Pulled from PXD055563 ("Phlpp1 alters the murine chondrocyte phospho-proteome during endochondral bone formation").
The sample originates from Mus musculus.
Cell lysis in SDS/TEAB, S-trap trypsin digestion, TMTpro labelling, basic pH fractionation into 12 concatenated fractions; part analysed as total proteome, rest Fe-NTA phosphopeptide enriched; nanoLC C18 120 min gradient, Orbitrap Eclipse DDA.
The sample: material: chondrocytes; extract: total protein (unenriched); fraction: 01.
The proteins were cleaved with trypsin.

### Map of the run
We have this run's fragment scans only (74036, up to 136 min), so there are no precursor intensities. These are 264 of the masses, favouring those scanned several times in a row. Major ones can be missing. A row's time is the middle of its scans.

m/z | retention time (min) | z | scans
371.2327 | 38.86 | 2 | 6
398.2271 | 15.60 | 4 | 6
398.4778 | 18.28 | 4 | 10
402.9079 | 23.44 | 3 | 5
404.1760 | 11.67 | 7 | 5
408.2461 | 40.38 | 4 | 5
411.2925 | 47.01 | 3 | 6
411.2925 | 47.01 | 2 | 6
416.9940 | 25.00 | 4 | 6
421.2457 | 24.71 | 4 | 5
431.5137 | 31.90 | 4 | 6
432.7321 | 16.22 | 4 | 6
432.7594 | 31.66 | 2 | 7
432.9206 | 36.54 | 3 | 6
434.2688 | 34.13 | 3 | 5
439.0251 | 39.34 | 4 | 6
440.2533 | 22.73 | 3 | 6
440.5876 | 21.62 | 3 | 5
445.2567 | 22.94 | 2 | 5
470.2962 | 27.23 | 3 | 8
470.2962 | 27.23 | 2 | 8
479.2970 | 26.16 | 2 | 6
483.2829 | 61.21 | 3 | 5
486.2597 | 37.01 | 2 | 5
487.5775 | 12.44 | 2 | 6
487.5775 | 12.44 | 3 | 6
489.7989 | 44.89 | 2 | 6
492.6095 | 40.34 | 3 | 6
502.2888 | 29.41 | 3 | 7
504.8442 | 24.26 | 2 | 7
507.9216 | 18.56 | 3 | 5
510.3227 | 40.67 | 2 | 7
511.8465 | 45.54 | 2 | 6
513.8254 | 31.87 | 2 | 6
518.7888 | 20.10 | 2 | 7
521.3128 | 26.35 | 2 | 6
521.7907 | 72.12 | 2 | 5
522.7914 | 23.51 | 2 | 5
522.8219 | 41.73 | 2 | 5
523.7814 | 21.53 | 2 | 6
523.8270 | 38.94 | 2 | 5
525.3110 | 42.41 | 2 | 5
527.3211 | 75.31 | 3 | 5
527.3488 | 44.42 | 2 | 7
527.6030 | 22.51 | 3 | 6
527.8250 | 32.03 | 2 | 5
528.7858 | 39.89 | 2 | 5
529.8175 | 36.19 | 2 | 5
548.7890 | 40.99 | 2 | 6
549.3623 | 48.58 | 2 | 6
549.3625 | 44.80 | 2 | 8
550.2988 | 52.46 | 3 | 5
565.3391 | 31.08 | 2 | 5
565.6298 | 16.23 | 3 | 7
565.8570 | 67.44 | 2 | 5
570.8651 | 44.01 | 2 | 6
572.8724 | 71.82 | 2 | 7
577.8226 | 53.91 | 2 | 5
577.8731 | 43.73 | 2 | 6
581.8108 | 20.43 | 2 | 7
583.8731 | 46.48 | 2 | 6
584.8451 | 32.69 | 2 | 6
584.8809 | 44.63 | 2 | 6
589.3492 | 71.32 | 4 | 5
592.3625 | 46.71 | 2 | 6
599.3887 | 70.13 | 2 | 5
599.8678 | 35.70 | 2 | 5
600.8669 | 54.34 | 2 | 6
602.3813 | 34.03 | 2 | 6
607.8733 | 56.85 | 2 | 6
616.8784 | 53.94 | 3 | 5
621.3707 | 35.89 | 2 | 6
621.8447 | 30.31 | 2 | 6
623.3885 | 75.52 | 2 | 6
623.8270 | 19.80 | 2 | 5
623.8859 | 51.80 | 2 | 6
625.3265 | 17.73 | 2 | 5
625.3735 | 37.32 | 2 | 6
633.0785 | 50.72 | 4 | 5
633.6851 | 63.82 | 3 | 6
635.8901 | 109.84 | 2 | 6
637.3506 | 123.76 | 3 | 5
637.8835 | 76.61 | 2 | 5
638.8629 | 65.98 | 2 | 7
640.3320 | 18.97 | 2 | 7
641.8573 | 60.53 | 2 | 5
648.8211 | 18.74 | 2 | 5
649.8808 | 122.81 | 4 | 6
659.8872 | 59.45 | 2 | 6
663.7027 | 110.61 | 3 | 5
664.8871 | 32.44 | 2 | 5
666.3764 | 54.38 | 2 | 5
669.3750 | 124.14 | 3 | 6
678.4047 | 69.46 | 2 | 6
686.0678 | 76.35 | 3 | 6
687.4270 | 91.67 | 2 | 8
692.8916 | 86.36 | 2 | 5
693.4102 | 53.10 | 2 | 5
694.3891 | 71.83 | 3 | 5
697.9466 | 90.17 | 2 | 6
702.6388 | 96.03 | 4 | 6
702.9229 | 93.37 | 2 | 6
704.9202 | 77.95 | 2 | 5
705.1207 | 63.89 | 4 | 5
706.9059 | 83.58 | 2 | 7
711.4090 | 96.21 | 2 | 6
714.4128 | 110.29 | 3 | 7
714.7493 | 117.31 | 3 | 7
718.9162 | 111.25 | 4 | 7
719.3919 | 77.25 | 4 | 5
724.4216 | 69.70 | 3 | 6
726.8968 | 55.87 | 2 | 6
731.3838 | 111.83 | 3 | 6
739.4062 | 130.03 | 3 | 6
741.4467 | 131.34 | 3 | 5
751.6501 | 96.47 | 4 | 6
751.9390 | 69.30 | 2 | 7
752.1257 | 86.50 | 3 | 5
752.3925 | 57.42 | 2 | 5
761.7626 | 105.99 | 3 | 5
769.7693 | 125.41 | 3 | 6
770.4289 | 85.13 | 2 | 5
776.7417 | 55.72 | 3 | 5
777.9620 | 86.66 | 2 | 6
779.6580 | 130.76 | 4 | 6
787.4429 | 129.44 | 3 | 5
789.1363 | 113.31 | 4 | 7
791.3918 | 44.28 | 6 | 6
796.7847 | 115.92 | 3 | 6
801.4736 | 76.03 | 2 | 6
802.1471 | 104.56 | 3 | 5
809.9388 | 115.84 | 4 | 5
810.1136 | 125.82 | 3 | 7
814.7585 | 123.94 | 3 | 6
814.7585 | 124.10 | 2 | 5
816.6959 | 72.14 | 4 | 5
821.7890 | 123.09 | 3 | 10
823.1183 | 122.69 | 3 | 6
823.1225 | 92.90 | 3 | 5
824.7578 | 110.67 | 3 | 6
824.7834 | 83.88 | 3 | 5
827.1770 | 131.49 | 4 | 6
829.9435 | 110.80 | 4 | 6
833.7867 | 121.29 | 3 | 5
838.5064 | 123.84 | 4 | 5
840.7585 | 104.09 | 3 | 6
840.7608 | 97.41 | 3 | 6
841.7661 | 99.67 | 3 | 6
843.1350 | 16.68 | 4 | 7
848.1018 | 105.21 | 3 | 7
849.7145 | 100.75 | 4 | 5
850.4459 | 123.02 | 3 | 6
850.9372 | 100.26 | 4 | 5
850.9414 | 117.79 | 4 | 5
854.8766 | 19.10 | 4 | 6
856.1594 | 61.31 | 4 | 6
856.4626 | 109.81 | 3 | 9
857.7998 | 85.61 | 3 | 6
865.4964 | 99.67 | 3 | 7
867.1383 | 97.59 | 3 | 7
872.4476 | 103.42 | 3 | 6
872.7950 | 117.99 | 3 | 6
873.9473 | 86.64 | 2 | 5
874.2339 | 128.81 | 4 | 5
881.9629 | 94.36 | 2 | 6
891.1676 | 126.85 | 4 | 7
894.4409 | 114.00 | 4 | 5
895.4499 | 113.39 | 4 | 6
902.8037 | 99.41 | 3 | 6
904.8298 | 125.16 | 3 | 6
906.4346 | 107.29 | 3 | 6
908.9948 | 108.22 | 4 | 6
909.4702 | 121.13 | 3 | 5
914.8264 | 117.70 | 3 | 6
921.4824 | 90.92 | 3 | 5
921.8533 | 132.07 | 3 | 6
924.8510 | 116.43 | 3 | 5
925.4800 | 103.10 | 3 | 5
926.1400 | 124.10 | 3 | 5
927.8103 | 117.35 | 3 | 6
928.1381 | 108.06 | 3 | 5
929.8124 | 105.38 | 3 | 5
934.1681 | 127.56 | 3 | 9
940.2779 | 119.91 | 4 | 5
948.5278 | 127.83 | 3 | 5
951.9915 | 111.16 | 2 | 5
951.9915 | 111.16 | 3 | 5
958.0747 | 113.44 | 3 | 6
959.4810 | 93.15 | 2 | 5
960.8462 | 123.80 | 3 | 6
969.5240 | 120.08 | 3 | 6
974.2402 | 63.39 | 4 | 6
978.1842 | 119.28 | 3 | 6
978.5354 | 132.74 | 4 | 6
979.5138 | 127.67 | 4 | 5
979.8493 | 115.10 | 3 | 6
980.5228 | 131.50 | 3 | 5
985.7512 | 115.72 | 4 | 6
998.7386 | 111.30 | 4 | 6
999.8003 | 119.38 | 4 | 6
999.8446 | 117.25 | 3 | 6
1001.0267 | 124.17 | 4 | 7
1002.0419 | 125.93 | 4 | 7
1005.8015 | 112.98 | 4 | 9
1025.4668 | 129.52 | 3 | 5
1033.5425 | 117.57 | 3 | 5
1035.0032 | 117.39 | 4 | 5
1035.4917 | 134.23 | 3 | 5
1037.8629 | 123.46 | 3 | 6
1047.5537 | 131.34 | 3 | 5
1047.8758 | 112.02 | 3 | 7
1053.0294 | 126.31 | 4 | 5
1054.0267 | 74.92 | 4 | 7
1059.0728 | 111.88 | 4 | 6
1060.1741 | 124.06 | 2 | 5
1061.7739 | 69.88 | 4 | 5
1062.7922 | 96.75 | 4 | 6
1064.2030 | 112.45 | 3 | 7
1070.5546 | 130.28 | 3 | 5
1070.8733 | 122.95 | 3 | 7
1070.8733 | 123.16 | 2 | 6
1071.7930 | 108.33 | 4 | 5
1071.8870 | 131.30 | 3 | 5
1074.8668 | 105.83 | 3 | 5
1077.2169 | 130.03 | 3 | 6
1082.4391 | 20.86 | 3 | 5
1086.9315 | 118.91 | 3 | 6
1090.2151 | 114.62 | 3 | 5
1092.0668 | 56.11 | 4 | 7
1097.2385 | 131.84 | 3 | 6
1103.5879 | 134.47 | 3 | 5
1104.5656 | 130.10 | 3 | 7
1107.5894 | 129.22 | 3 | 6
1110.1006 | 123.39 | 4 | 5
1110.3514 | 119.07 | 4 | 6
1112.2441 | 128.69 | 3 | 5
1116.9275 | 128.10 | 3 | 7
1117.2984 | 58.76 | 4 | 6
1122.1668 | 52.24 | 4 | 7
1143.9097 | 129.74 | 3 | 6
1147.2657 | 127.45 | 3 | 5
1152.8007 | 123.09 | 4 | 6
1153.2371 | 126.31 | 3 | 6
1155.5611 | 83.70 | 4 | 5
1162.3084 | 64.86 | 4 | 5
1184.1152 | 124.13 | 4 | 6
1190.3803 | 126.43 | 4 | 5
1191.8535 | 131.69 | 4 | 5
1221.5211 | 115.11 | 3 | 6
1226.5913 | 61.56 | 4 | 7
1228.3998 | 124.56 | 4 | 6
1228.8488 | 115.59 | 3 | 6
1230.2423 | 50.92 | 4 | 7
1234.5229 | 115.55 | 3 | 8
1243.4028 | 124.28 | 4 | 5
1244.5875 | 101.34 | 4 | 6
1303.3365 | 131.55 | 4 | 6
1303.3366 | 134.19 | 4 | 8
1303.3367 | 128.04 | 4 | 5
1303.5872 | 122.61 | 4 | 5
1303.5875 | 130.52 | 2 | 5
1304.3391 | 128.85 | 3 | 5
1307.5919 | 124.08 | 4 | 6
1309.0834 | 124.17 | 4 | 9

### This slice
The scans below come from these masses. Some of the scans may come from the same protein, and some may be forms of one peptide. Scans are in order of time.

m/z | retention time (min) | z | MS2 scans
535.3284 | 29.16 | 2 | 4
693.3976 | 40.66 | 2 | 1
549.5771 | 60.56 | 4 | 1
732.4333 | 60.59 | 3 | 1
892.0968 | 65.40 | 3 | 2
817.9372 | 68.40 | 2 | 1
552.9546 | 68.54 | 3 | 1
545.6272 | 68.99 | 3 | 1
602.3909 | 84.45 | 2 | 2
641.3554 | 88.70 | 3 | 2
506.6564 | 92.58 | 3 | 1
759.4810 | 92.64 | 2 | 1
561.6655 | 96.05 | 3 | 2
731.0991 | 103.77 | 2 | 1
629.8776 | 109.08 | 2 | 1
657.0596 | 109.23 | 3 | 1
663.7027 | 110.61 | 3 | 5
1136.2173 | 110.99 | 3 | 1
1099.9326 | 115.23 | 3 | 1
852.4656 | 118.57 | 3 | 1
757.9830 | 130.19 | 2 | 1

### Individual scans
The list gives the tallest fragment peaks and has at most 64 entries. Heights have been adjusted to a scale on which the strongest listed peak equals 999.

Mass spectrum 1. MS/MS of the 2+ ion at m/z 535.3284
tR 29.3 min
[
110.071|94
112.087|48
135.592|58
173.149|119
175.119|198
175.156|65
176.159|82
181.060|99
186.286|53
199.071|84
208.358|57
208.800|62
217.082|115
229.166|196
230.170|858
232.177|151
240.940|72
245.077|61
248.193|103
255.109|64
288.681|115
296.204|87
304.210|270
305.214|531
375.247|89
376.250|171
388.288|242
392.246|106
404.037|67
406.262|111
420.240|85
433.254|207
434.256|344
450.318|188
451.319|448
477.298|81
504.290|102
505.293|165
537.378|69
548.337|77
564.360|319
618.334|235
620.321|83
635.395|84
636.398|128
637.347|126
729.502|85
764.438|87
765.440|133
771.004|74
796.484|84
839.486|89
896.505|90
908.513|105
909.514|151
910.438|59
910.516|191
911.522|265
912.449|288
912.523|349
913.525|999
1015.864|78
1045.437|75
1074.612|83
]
Annotated peaks: no assignments
Interpretation: unassigned

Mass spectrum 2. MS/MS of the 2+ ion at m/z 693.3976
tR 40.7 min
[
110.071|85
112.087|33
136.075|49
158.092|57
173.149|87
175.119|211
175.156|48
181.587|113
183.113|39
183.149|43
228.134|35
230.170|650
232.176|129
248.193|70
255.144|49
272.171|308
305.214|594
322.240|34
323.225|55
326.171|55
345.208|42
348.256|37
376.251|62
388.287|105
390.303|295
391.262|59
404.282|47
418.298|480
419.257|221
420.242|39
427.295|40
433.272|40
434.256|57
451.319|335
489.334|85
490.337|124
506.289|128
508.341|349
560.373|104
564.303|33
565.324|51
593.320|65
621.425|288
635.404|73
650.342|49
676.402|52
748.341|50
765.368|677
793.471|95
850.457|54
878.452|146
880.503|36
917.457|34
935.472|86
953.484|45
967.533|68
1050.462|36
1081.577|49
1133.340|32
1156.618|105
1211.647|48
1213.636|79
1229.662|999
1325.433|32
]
Annotated peaks: 451.319 y1 +K(+304.21) | 508.341 y2 +G | 621.425 y3 +I | 793.471 y5 +GD | 880.503 y6 +S | 967.533 y7 +S | 419.257 b1 +(+304.21)-N | 506.289 b2 +S | 593.320 b3 +S | 650.342 b4 +G | 765.368 b5 +D | 878.452 b6 +I | 935.472 b7 +G | 748.341 b5-NH3 | 917.457 b7-H2O | 391.262 a1 | 565.324 a3 | 850.457 a6 | 305.214 cleaved tag
Interpretation: (+304.21)-NSSGDIGK(+304.21) 0.99
From: SPARC-related modular calcium-binding protein 2 (Smoc2, Q8CD91)

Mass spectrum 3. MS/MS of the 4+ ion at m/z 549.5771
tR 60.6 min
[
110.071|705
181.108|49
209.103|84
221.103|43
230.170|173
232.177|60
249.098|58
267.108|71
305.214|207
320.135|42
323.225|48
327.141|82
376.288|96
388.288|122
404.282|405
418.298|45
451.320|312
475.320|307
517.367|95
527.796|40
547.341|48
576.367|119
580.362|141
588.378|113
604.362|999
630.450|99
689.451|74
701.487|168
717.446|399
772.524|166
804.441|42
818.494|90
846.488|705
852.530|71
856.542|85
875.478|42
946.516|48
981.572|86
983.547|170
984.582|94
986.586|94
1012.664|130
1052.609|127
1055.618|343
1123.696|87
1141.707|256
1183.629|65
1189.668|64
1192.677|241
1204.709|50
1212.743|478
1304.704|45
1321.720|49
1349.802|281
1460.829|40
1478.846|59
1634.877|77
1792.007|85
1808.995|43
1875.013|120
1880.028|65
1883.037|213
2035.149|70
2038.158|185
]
Annotated peaks: 451.320 y1 +K(+304.21) | 580.362 y2 +E | 1012.664 y3 +K(+304.21) | 1141.707 y4 +E | 1212.743 y5 +A | 1349.802 y6 +H | 1478.846 y7 +E | 1792.007 y10 +AEI | 404.282 b1 +(+304.21)-V | 475.320 b2 +A | 604.362 b3 +E | 717.446 b4 +I | 846.488 b5 +E | 983.547 b6 +H | 527.796 b7²⁺ +A | 1183.629 b8 +E | 1123.696 y4-H2O | 1460.829 y7-H2O | 376.288 a1 | 576.367 a3 | 689.451 a4 | 818.494 a5 | 181.108 int. HA-CO | 209.103 int. HA | 249.098 int. EH-H2O | 267.108 int. EH | 110.071 immonium H | 305.214 cleaved tag
Interpretation: (+304.21)-VAEIEHAEK(+304.21)EK(+304.21) 0.99
From: T-complex protein 1 subunit beta (Cct2, P80314)

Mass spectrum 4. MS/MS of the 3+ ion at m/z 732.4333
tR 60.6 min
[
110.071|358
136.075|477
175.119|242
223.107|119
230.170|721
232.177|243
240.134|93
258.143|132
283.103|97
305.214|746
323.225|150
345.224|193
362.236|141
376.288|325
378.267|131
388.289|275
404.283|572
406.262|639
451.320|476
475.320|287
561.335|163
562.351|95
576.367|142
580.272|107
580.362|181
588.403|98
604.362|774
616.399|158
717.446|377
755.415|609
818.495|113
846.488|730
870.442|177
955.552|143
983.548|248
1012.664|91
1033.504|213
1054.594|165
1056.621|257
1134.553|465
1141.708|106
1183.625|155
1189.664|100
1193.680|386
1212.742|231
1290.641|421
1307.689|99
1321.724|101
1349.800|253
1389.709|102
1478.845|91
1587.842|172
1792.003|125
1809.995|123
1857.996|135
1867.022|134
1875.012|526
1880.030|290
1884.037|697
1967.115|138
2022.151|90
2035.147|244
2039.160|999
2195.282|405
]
Same neutral mass as scan 3, in a different charge state and at about the same time. Shared peaks include that scan's y1, y2, y3, y4, y5, y6, y7 and y10.
Annotated peaks: 451.320 y1 +K(+304.21) | 580.362 y2 +E | 1012.664 y3 +K(+304.21) | 1141.708 y4 +E | 1212.742 y5 +A | 1349.800 y6 +H | 1478.845 y7 +E | 1792.003 y10 +AEI | 404.283 b1 +(+304.21)-V | 475.320 b2 +A | 604.362 b3 +E | 717.446 b4 +I | 846.488 b5 +E | 983.548 b6 +H | 1183.625 b8 +AE | 562.351 y2-H2O | 376.288 a1 | 576.367 a3 | 818.495 a5 | 955.552 a6 | 2195.282 prec | 110.071 immonium H | 305.214 cleaved tag
Interpretation: (+304.21)-VAEIEHAEK(+304.21)EK(+304.21) 0.99
From: T-complex protein 1 subunit beta (Cct2, P80314)

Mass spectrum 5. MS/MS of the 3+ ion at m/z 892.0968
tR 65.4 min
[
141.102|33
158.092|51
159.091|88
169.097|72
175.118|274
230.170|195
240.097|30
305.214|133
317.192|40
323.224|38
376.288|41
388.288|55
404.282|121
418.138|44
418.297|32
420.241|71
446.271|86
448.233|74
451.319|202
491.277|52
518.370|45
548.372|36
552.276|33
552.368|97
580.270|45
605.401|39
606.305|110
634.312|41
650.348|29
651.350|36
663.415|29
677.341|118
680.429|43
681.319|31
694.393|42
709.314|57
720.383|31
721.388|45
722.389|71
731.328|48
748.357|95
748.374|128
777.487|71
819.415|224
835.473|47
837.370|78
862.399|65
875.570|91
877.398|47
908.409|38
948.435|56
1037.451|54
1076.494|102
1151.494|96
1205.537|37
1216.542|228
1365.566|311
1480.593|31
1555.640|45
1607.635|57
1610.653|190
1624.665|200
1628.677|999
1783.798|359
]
Annotated peaks: 175.118 y1 +R | 446.271 y4 +IAS | 1216.542 y11 | 491.277 b2 +(+304.21)-AD | 606.305 b3 +D | 677.341 b4 +A | 748.374 b5 +A | 819.415 b6 +A | 158.092 y1-NH3 | 720.383 a5 | 305.214 cleaved tag
Interpretation: (+304.21)-ADDAAAPALETQPQGDEEDIASR 0.90
From: SPARC-related modular calcium-binding protein 2 (Smoc2, Q8CD91)
Likely also present: (+304.21)-DC(+57.02)EQAENWMAAR (2+), giving 317.192 y3 | 448.233 y4 | 580.270 b2 | 634.312 y5 | 709.314 b3 | 748.357 y6 | 837.370 b4 | 877.398 y7 | 908.409 b5 | 948.435 y8 | 1037.451 b6 | 1076.494 y9 | 1151.494 b7 | 1205.537 y10 | 1365.566 y11

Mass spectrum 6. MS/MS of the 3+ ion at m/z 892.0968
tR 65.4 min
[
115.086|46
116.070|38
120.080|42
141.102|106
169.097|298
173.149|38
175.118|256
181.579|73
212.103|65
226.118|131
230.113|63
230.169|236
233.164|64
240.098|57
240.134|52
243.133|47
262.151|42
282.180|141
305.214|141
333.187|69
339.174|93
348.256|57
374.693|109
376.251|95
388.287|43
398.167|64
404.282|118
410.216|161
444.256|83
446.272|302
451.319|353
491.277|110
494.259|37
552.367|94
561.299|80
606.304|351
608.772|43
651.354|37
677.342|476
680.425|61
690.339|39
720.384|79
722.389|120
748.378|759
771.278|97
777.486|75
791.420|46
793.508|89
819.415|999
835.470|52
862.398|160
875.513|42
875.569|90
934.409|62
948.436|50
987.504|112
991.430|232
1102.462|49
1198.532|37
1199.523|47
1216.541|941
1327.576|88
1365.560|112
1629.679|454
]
The same precursor as scan 5 and at about the same time. Shared peaks include that scan's b2, b3, b4, b5, b6, y1, y4 and y11.
Annotated peaks: 175.118 y1 +R | 262.151 y2 +S | 333.187 y3 +A | 446.272 y4 +I | 561.299 y5 +D | 690.339 y6 +E | 934.409 y8 +DE | 991.430 y9 +G | 1216.541 y11 +PQ | 608.772 y11²⁺ | 376.251 b1 +(+304.21)-A | 491.277 b2 +D | 606.304 b3 +D | 677.342 b4 +A | 748.378 b5 +A | 819.415 b6 +A | 987.504 b8 +PA | 1102.462 y10-NH3 | 1198.532 y11-H2O | 1199.523 y11-NH3 | 1327.576 y12-NH3 | 348.256 a1 | 720.384 a5 | 791.420 a6 | 141.102 int. AP-CO | 169.097 int. AP | 212.103 int. TQ-H2O | 226.118 int. QP | 230.113 int. TQ | 240.134 int. AAP | 243.133 int. LE | 282.180 int. PAL | 398.167 int. PQGD | 305.214 cleaved tag
Interpretation: (+304.21)-ADDAAAPALETQPQGDEEDIASR 0.99
From: SPARC-related modular calcium-binding protein 2 (Smoc2, Q8CD91)

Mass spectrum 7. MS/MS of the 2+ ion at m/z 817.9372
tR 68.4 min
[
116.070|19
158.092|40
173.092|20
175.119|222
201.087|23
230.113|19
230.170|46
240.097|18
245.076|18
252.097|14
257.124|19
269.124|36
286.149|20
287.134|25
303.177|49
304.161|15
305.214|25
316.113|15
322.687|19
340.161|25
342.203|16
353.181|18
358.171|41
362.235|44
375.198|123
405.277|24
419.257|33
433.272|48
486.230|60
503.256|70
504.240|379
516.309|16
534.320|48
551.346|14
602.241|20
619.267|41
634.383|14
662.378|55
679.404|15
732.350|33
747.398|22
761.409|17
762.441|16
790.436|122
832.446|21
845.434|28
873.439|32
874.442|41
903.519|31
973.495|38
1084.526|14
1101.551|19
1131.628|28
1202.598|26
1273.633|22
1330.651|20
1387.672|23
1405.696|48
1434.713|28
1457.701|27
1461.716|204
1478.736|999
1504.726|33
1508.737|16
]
Annotated peaks: 175.119 y1 +R | 304.161 y2 +E | 375.198 y3 +A | 504.240 y4 +E | 619.267 y5 +D | 732.350 y6 +L | 845.434 y7 +I | 973.495 y8 +Q | 1101.551 y9 +Q | 1202.598 y10 +T | 1273.633 y11 +A | 362.235 b1 +(+304.21)-G | 433.272 b2 +A | 534.320 b3 +T | 662.378 b4 +Q | 790.436 b5 +Q | 903.519 b6 +I | 1131.628 b8 +LD | 158.092 y1-NH3 | 286.149 y2-H2O | 287.134 y2-NH3 | 358.171 y3-NH3 | 486.230 y4-H2O | 602.241 y5-NH3 | 1084.526 y9-NH3 | 516.309 b3-H2O | 405.277 a2 | 634.383 a4 | 762.441 a5 | 173.092 int. AT | 201.087 int. EA | 230.113 int. TQ | 245.076 int. DE | 257.124 int. QQ | 316.113 int. DEA | 342.203 int. ILD | 305.214 cleaved tag
Interpretation: (+304.21)-GATQQILDEAER 0.99
From: T-complex protein 1 subunit beta (Cct2, P80314)
Likely also present: (+304.21)-NVQDAIADAEQR (2+), giving 303.177 y2 | 503.256 y4 | 761.409 b4 | 832.446 b5 | 873.439 y8

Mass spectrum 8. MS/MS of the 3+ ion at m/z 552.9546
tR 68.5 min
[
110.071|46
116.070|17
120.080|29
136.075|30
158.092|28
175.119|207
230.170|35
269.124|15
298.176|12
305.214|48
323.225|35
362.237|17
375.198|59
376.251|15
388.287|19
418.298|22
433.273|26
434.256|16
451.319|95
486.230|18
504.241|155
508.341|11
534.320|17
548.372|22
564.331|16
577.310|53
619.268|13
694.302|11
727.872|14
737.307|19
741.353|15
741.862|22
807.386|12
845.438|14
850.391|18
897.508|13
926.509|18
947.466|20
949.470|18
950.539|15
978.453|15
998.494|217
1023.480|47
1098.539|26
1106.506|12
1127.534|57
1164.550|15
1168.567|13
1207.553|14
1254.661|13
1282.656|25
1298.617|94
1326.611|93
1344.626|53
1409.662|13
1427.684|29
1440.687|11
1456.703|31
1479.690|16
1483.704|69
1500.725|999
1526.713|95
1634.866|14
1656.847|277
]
Annotated peaks: no assignments
Interpretation: no confident match

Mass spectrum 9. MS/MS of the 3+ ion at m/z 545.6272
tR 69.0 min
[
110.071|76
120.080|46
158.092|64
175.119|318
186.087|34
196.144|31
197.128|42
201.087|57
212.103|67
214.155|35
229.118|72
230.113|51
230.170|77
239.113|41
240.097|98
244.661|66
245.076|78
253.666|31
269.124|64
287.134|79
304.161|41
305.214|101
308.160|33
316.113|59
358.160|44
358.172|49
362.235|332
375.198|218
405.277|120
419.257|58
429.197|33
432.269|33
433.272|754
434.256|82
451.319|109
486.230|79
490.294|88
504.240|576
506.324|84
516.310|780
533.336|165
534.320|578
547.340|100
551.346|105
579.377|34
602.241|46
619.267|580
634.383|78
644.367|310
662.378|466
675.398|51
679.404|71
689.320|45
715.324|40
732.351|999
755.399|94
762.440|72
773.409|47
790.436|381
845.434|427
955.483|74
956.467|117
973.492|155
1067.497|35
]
The same neutral mass as scan 7, in a different charge state. The peaks in common include that scan's y1, y2, y3, y4, y5, y6, y7 and y8.
Annotated peaks: 175.119 y1 +R | 304.161 y2 +E | 375.198 y3 +A | 504.240 y4 +E | 619.267 y5 +D | 732.351 y6 +L | 845.434 y7 +I | 973.492 y8 +Q | 362.235 b1 +(+304.21)-G | 433.272 b2 +A | 534.320 b3 +T | 662.378 b4 +Q | 790.436 b5 +Q | 158.092 y1-NH3 | 287.134 y2-NH3 | 358.172 y3-NH3 | 486.230 y4-H2O | 602.241 y5-NH3 | 715.324 y6-NH3 | 955.483 y8-H2O | 956.467 y8-NH3 | 516.310 b3-H2O | 644.367 b4-H2O | 773.409 b5-NH3 | 405.277 a2 | 506.324 a3 | 634.383 a4 | 762.440 a5 | 201.087 int. EA | 212.103 int. TQ-H2O | 229.118 int. LD | 230.113 int. TQ | 245.076 int. DE | 316.113 int. DEA | 358.160 int. LDE | 429.197 int. LDEA | 305.214 cleaved tag
Interpretation: (+304.21)-GATQQILDEAER 0.99
From: T-complex protein 1 subunit beta (Cct2, P80314)

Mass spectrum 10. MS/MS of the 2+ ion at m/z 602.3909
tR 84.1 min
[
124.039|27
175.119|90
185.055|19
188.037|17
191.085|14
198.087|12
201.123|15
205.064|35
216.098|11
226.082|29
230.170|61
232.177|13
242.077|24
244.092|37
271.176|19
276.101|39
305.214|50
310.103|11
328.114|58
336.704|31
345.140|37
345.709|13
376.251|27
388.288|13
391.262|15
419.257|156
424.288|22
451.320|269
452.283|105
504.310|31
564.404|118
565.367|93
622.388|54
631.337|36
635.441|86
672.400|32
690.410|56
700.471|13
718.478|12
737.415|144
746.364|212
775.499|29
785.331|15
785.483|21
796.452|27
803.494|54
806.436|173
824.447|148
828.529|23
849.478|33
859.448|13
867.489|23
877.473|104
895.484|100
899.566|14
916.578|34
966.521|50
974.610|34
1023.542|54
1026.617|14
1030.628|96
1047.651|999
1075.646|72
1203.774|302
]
Annotated peaks: 175.119 y1 +R | 700.471 y6 | 828.529 y7 +Q | 376.251 b1 +(+304.21)-A | 504.310 b2 +Q | 690.410 b4 +VS | 803.494 b5 +L | 916.578 b6 +L | 271.176 y2-NH3 | 672.400 b4-H2O | 785.483 b5-H2O | 775.499 a5 | 1203.774 prec | 305.214 cleaved tag
Interpretation: (+304.21)-AQVSLLIR 0.90
From: Prohibitin-2 (Phb2, O35129)
Likely also present: (+304.21)-FLGDSAAGM(+15.99)AIK(+304.21) (3+), giving 451.320 y1 | 564.404 y2 | 565.367 b2 | 622.388 b3 | 635.441 y3 | 737.415 b4 | 824.447 b5 | 895.484 b6 | 966.521 b7 | 1023.542 b8

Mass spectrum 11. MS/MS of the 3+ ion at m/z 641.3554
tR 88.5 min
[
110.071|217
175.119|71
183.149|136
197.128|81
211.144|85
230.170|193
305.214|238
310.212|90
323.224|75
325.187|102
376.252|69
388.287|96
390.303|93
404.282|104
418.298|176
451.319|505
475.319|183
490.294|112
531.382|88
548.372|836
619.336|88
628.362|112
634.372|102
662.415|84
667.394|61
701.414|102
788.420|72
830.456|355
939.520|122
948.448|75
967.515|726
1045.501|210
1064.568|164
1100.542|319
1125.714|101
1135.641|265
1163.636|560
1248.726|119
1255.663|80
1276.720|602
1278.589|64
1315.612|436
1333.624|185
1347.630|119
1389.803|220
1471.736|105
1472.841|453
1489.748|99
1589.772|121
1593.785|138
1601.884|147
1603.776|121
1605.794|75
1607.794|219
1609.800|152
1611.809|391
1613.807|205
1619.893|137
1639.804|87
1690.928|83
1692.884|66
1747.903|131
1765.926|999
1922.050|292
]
Annotated peaks: 451.319 y1 +K(+304.21) | 667.394 y3 +TD | 1278.589 y9 | 418.298 b1 +(+304.21)-I | 531.382 b2 +L | 1255.663 b9 | 1471.736 b11 +TD | 390.303 a1 | 1922.050 prec | 305.214 cleaved tag
Interpretation: (+304.21)-ILIANTGMDTDK(+304.21), carrying a sodium ion in place of a proton (+21.982 Da) at an undetermined site 0.30 / other 0.70
From: T-complex protein 1 subunit beta (Cct2, P80314), if the peptide is right

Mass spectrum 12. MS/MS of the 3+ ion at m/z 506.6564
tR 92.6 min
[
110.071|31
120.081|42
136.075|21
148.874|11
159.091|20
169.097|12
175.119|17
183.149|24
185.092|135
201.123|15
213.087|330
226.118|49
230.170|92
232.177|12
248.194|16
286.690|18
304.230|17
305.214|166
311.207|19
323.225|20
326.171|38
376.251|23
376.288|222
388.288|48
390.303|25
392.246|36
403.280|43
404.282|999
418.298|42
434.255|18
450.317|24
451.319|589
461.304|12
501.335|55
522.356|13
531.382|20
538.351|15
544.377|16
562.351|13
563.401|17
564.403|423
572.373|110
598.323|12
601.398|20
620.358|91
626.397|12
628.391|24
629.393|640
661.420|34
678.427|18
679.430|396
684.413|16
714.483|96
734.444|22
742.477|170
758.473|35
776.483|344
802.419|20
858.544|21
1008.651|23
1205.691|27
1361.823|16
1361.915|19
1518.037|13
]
Annotated peaks: 451.319 y1 +K(+304.21) | 564.403 y2 +L | 679.430 y3 +D | 776.483 y4 +P | 404.282 b1 +(+304.21)-V | 501.335 b2 +P | 572.373 b3 +A | 629.393 b4 +G | 742.477 b5 +L | 661.420 y3-H2O | 758.473 y4-H2O | 376.288 a1 | 544.377 a3 | 601.398 a4 | 714.483 a5 | 169.097 int. PA | 185.092 int. PD-CO | 213.087 int. PD | 226.118 int. PAG | 326.171 int. LPD | 305.214 cleaved tag
Interpretation: (+304.21)-VPAGLPDLK(+304.21) 0.99
From: Biglycan (Bgn, P28653)

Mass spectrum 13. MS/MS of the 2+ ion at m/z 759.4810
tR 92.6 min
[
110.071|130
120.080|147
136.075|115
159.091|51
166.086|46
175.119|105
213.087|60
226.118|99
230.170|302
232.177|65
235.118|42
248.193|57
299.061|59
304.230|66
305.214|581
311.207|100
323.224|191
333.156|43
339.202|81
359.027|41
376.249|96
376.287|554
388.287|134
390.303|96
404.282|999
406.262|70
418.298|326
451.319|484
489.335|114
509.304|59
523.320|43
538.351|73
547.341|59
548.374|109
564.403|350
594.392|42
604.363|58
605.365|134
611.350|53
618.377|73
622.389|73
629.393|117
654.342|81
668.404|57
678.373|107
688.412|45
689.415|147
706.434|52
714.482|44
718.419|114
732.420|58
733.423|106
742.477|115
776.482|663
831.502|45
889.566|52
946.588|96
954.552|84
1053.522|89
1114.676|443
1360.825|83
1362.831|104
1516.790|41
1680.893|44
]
Same neutral mass as scan 12, in a different charge state and at about the same time. Shared peaks include that scan's b1, b4, b5, y1, y2 and y4.
Annotated peaks: 451.319 y1 +K(+304.21) | 564.403 y2 +L | 776.482 y4 +PD | 889.566 y5 +L | 946.588 y6 +G | 1114.676 y8 +PA | 404.282 b1 +(+304.21)-V | 629.393 b4 +PAG | 742.477 b5 +L | 954.552 b7 +PD | 376.287 a1 | 714.482 a5 | 213.087 int. PD | 226.118 int. PAG | 339.202 int. PAGL | 305.214 cleaved tag
Interpretation: (+304.21)-VPAGLPDLK(+304.21) 0.99
From: Biglycan (Bgn, P28653)

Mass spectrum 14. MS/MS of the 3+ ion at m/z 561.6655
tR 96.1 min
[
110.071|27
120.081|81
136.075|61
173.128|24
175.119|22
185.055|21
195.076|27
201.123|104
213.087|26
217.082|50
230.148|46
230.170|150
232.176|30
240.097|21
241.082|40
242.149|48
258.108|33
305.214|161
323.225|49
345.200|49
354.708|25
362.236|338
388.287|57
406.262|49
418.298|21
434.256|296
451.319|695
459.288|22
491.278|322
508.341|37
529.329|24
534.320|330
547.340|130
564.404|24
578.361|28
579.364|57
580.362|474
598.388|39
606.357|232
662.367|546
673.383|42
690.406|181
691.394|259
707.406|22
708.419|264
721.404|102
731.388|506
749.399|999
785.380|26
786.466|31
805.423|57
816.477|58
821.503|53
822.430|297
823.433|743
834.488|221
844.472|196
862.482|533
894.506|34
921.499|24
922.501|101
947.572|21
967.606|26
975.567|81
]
Annotated peaks: 451.319 y1 +K(+304.21) | 580.362 y2 +E | 708.419 y3 +Q | 821.503 y4 +L | 434.256 b1 +(+304.21)-E | 547.340 b2 +L | 662.367 b3 +D | 749.399 b4 +S | 862.482 b5 +L | 975.567 b6 +L | 690.406 y3-H2O | 691.394 y3-NH3 | 459.288 y5-NH3²⁺ | 529.329 b2-H2O | 731.388 b4-H2O | 844.472 b5-H2O | 406.262 a1 | 721.404 a4 | 834.488 a5 | 947.572 a6 | 173.128 int. SL-CO | 201.123 int. SL | 240.097 int. QE-H2O | 242.149 int. LQ | 258.108 int. QE | 305.214 cleaved tag
Interpretation: (+304.21)-ELDSLLQEK(+304.21) 0.99
From: ATP-dependent DNA/RNA helicase DHX36 (Dhx36, Q8VHK9)

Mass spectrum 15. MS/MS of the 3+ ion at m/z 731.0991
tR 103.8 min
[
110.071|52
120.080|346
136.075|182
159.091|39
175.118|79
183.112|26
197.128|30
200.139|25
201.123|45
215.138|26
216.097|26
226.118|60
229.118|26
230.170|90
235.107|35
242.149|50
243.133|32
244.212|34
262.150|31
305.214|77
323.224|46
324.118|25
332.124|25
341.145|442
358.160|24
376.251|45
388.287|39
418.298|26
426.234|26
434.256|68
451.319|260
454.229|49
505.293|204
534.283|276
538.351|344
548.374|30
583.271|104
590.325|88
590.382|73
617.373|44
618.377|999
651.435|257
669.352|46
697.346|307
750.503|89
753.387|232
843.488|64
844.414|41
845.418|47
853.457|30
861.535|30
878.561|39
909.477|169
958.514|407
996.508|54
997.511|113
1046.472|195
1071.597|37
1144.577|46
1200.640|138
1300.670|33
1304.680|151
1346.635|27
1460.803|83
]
Annotated peaks: 451.319 y1 +K(+304.21) | 538.351 y2 +S | 651.435 y3 +I | 750.503 y4 +V | 878.561 y5 +Q | 434.256 b1 +(+304.21)-E | 505.293 b2 +A | 618.377 b3 +L | 843.488 b5 +PQ | 958.514 b6 +D | 1071.597 b7 +L | 1200.640 b8 +E | 861.535 y5-NH3 | 590.382 a3 | 183.112 int. IS-H2O | 201.123 int. IS | 215.138 int. LE-CO | 226.118 int. PQ | 229.118 int. DL | 242.149 int. IQ | 243.133 int. LE | 341.145 int. PQD | 358.160 int. DLE | 454.229 int. LPQD | 583.271 int. PQDLE | 305.214 cleaved tag
Interpretation: (+304.21)-EALPQDLEIQVISK(+304.21) 0.99
From: Glutathione S-transferase C-terminal domain-containing protein (Gstcd, Q5RL51)

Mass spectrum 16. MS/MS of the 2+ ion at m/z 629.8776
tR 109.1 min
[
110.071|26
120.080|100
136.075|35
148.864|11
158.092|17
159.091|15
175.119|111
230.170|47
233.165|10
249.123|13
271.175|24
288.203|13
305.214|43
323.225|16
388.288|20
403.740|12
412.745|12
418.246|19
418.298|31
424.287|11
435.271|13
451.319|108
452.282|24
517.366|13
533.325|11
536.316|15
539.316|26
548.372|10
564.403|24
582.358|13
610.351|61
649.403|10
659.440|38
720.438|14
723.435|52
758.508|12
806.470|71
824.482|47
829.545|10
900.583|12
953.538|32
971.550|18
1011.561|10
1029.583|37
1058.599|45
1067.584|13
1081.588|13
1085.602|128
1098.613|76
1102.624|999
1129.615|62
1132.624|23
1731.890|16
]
Annotated peaks: 175.119 y1 +R | 288.203 y2 +L | 435.271 y3 +F | 536.316 y4 +T | 649.403 y5 +L | 720.438 y6 +A | 452.282 b1 +(+304.21)-F | 539.316 b2 +S | 610.351 b3 +A | 723.435 b4 +L | 824.482 b5 +T | 971.550 b6 +F | 158.092 y1-NH3 | 271.175 y2-NH3 | 418.246 y3-NH3 | 806.470 b5-H2O | 953.538 b6-H2O | 424.287 a1 | 582.358 a3 | 120.080 immonium F | 305.214 cleaved tag
Interpretation: (+304.21)-FSALTFLR 0.99
From: SPARC-related modular calcium-binding protein 2 (Smoc2, Q8CD91)
Likely also present: (+304.21)-IALGVAAINQAIK(+304.21) (3+), giving 451.319 y1 | 564.403 y2 | 659.440 b4 | 758.508 b5 | 829.545 b6 | 900.583 b7

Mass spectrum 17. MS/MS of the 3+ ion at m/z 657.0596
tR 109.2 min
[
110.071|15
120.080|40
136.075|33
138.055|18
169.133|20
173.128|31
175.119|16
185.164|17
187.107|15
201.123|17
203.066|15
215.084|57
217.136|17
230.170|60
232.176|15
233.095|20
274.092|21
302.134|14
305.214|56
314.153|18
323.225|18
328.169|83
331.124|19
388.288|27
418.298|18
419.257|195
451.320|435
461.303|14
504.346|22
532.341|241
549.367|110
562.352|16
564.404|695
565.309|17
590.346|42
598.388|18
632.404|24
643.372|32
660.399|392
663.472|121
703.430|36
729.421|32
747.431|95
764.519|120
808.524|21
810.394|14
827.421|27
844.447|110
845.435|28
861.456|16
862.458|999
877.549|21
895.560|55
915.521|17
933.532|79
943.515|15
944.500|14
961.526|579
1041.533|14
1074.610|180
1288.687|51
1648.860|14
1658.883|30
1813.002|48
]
Annotated peaks: 451.320 y1 +K(+304.21) | 564.404 y2 +I | 663.472 y3 +V | 764.519 y4 +T | 895.560 y5 +M | 419.257 b1 +(+304.21)-N | 532.341 b2 +L | 660.399 b3 +Q | 747.431 b4 +S | 862.458 b5 +D | 961.526 b6 +V | 1074.610 b7 +L | 877.549 y5-H2O | 643.372 b3-NH3 | 729.421 b4-H2O | 844.447 b5-H2O | 845.435 b5-NH3 | 943.515 b6-H2O | 944.500 b6-NH3 | 1288.687 b9-H2O | 504.346 a2 | 632.404 a3 | 933.532 a6 | 173.128 int. TV-CO | 201.123 int. TV | 203.066 int. SD | 215.084 int. MT-H2O | 233.095 int. MT | 302.134 int. SDV | 331.124 int. QSD | 305.214 cleaved tag
Interpretation: (+304.21)-NLQSDVLMTVIK(+304.21) 0.99
From: ATP-dependent DNA/RNA helicase DHX36 (Dhx36, Q8VHK9)
Likely also present: (+304.21)-DGLLPEDTFIVGYAR (3+), giving 175.119 y1 | 565.309 y5 | 590.346 b3 | 703.430 b4 | 1041.533 y9

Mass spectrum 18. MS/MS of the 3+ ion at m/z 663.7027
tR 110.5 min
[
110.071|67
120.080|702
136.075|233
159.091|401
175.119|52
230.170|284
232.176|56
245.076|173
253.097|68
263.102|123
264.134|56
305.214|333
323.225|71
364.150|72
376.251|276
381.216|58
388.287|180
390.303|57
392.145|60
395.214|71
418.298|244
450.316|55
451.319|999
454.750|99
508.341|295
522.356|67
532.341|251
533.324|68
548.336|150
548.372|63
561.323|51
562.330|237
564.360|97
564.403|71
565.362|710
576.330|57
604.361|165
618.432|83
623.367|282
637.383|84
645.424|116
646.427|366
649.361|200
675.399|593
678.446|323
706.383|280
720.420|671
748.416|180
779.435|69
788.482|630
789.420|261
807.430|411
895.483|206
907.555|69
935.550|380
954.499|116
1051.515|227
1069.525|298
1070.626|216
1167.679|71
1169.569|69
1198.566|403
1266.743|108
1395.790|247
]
Annotated peaks: 451.319 y1 +K(+304.21) | 565.362 y2 +N | 678.446 y3 +L | 376.251 b1 +(+304.21)-A | 562.330 b2 +W | 649.361 b3 +S | 706.383 b4 +G | 807.430 b5 +T | 954.499 b6 +F | 1069.525 b7 +D | 1198.566 b8 +E | 548.336 y2-NH3 | 789.420 b5-H2O | 1051.515 b7-H2O | 779.435 a5 | 245.076 int. DE | 263.102 int. FD | 364.150 int. TFD | 392.145 int. FDE | 120.080 immonium F | 159.091 immonium W | 305.214 cleaved tag
Interpretation: (+304.21)-AWSGTFDELLNK(+304.21) 0.99
From: Cationic amino acid transporter 2 (Slc7a2, P18581)

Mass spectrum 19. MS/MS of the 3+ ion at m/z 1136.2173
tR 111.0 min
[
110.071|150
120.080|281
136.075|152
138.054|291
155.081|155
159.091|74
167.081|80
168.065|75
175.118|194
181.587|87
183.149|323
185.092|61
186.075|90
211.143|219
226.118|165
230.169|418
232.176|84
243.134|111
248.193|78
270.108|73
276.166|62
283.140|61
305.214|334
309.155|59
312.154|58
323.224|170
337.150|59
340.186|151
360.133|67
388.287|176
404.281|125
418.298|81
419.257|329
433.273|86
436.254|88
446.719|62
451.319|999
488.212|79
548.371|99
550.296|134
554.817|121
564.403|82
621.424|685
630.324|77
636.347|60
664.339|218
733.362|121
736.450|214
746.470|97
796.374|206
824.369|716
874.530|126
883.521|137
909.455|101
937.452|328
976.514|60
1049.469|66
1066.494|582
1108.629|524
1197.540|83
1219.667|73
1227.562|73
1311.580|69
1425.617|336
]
Annotated peaks: 451.319 y1 +K(+304.21) | 564.403 y2 +L | 621.424 y3 +G | 736.450 y4 +D | 883.521 y5 +F | 1108.629 y8 +PGA | 554.817 y8²⁺ | 419.257 b1 +(+304.21)-N | 550.296 b2 +M | 664.339 b3 +N | 824.369 b4 +C(+57.02) | 937.452 b5 +I | 1066.494 b6 +E | 1197.540 b7 +M | 1311.580 b9 +GG | 1425.617 b10 +N | 1219.667 y9-H2O | 1049.469 b6-NH3 | 636.347 a3 | 796.374 a4 | 909.455 a5 | 155.081 int. PG | 183.149 int. PL-CO | 211.143 int. PL | 226.118 int. PGA | 243.134 int. IE | 340.186 int. PLE | 360.133 int. MGGN | 488.212 int. PGAFD | 120.080 immonium F | 305.214 cleaved tag
Interpretation: (+304.21)-NMNC(+57.02)IEMGGNPLENSGFEPGAFDGLK(+304.21) 0.99
From: Biglycan (Bgn, P28653)

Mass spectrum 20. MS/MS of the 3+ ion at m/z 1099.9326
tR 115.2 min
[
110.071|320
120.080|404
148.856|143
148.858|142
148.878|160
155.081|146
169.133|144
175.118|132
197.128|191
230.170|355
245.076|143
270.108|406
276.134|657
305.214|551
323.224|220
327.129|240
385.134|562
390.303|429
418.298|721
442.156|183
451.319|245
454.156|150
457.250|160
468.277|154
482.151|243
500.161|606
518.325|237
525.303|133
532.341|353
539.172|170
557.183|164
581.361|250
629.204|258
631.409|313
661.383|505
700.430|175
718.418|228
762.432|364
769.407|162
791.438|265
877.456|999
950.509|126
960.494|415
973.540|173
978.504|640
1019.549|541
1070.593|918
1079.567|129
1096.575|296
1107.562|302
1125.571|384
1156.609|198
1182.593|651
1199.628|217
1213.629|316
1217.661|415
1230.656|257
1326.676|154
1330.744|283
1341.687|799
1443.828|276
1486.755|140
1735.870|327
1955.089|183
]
Annotated peaks: 175.118 y1 +R | 973.540 y11 | 1070.593 y12 +P | 1217.661 y13 +F | 1330.744 y14 +L | 1443.828 y15 +L | 1955.089 y20 | 518.325 b2 +(+304.21)-NV | 631.409 b3 +L | 791.438 b4 +C(+57.02) | 1019.549 b6 +VE | 1156.609 b7 +H | 1213.629 b8 +G | 1341.687 b9 +Q | 769.407 b11²⁺ +PV | 1735.870 b13-H2O | 525.303 int. PSGGLL | 110.071 immonium H | 120.080 immonium F | 305.214 cleaved tag
Interpretation: (+304.21)-NVLC(+57.02)VEHGQPVESVLLFPSGGLLVSAGGR with an M+2 precursor 0.99
From: U3 small nucleolar RNA-associated protein 15 homolog (Utp15, Q8C7V3)

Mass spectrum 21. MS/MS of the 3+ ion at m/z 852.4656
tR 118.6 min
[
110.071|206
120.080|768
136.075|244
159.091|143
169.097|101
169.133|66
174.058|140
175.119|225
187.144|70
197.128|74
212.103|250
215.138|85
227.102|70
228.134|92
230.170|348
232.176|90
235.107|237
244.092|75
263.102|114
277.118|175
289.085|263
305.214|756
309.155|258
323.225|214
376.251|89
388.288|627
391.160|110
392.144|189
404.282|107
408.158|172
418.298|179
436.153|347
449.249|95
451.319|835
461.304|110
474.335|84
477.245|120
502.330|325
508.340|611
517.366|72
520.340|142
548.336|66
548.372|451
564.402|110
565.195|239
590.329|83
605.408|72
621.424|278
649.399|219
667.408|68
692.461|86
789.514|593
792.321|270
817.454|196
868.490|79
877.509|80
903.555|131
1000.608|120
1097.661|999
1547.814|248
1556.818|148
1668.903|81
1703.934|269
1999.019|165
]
Annotated peaks: 451.319 y1 +K(+304.21) | 508.340 y2 +G | 621.424 y3 +L | 692.461 y4 +A | 789.514 y5 +P | 903.555 y6 +N | 1000.608 y7 +P | 1097.661 y8 +P | 174.058 b1 +(+42.01)-M | 289.085 b2 +D | 436.153 b3 +F | 565.195 b4 +E | 792.321 b6 +NL | 408.158 a3 | 169.097 int. PA | 212.103 int. PN | 228.134 int. NL | 235.107 int. FS | 244.092 int. EN | 263.102 int. DF | 277.118 int. FE | 309.155 int. PPN | 391.160 int. FEN | 392.144 int. DFE | 477.245 int. PPNPA | 502.330 int. SK(+304.21)-H2O | 520.340 int. SK(+304.21) | 590.329 int. PPNPAL | 649.399 int. FSK(+304.21)-H2O | 667.408 int. FSK(+304.21) | 120.080 immonium F | 305.214 cleaved tag
Interpretation: (+42.01)-MDFENLFSK(+304.21)PPNPALGK(+304.21) 0.99
From: Zinc finger CCCH domain-containing protein 8 (Zc3h8, Q9JJ48)

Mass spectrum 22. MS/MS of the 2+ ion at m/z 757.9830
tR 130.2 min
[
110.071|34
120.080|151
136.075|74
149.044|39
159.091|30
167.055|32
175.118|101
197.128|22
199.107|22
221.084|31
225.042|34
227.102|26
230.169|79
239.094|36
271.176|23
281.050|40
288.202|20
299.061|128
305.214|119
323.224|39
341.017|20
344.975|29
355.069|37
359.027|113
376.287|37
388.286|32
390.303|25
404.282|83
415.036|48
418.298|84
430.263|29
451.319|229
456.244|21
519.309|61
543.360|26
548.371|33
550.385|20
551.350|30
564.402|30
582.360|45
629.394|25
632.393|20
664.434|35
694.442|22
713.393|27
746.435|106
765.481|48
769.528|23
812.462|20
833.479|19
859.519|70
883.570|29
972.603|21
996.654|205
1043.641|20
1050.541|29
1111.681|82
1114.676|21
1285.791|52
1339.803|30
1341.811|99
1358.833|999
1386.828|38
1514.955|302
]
Annotated peaks: 175.118 y1 +R | 288.202 y2 +I | 543.360 y5 +AAL | 769.528 y7 +LI | 883.570 y8 +N | 996.654 y9 +L | 1111.681 y10 +D | 404.282 b1 +(+304.21)-V | 519.309 b2 +D | 632.393 b3 +L | 746.435 b4 +N | 859.519 b5 +L | 972.603 b6 +I | 1043.641 b7 +A | 1114.676 b8 +A | 271.176 y2-NH3 | 376.287 a1 | 1514.955 prec | 456.244 int. DLNL | 305.214 cleaved tag
Interpretation: (+304.21)-VDLNLIAALIR 0.99
From: ATP-dependent DNA/RNA helicase DHX36 (Dhx36, Q8VHK9)

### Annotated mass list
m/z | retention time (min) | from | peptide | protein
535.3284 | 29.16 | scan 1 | unassigned | -
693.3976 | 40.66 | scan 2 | (+304.21)-NSSGDIGK(+304.21) | Smoc2
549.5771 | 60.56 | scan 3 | (+304.21)-VAEIEHAEK(+304.21)EK(+304.21) | Cct2
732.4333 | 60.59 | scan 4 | (+304.21)-VAEIEHAEK(+304.21)EK(+304.21) | Cct2
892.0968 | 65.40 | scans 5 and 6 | (+304.21)-ADDAAAPALETQPQGDEEDIASR | Smoc2
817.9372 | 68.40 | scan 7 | (+304.21)-GATQQILDEAER | Cct2
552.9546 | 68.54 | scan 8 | unassigned | -
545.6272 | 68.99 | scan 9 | (+304.21)-GATQQILDEAER | Cct2
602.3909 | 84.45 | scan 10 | (+304.21)-AQVSLLIR | Phb2
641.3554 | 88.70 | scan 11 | (+304.21)-ILIANTGMDTDK(+304.21) + a sodium ion in place of a proton (+21.982 Da) (site open) (only a guess) | Cct2, if the peptide is right
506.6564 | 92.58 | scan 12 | (+304.21)-VPAGLPDLK(+304.21) | Bgn
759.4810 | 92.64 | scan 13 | (+304.21)-VPAGLPDLK(+304.21) | Bgn
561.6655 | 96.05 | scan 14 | (+304.21)-ELDSLLQEK(+304.21) | Dhx36
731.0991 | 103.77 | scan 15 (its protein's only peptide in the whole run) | (+304.21)-EALPQDLEIQVISK(+304.21) | Gstcd (rests on one peptide)
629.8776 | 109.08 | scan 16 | (+304.21)-FSALTFLR | Smoc2
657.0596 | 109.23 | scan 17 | (+304.21)-NLQSDVLMTVIK(+304.21) | Dhx36
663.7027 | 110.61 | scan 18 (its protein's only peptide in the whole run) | (+304.21)-AWSGTFDELLNK(+304.21) | Slc7a2 (rests on one peptide)
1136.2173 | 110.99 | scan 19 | (+304.21)-NMNC(+57.02)IEMGGNPLENSGFEPGAFDGLK(+304.21) | Bgn
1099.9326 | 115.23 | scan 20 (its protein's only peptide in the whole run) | (+304.21)-NVLC(+57.02)VEHGQPVESVLLFPSGGLLVSAGGR with an M+2 precursor | Utp15 (rests on one peptide)
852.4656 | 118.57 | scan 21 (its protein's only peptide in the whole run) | (+42.01)-MDFENLFSK(+304.21)PPNPALGK(+304.21) | Zc3h8 (rests on one peptide)
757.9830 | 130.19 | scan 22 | (+304.21)-VDLNLIAALIR | Dhx36

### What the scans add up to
- Scans 2, 5, 6 and 16: 3 peptides of SPARC-related modular calcium-binding protein 2 (Smoc2, Q8CD91). These scans cover residues 24-31, 170-192 and 362-369 of its 447 residues.
- Scans 3, 4, 7 and 9: 2 peptides of T-complex protein 1 subunit beta (Cct2, P80314). These scans cover residues 264-274 and 377-388 of its 535 residues. Scan 11 may belong here too.
- Scans 12, 13 and 19: 2 peptides of Biglycan (Bgn, P28653). These scans cover residues 185-210 and 293-301 of its 369 residues.
- Scans 14, 17 and 22: 3 peptides of ATP-dependent DNA/RNA helicase DHX36 (Dhx36, Q8VHK9). These scans cover residues 333-344, 463-473 and 945-953 of its 1001 residues.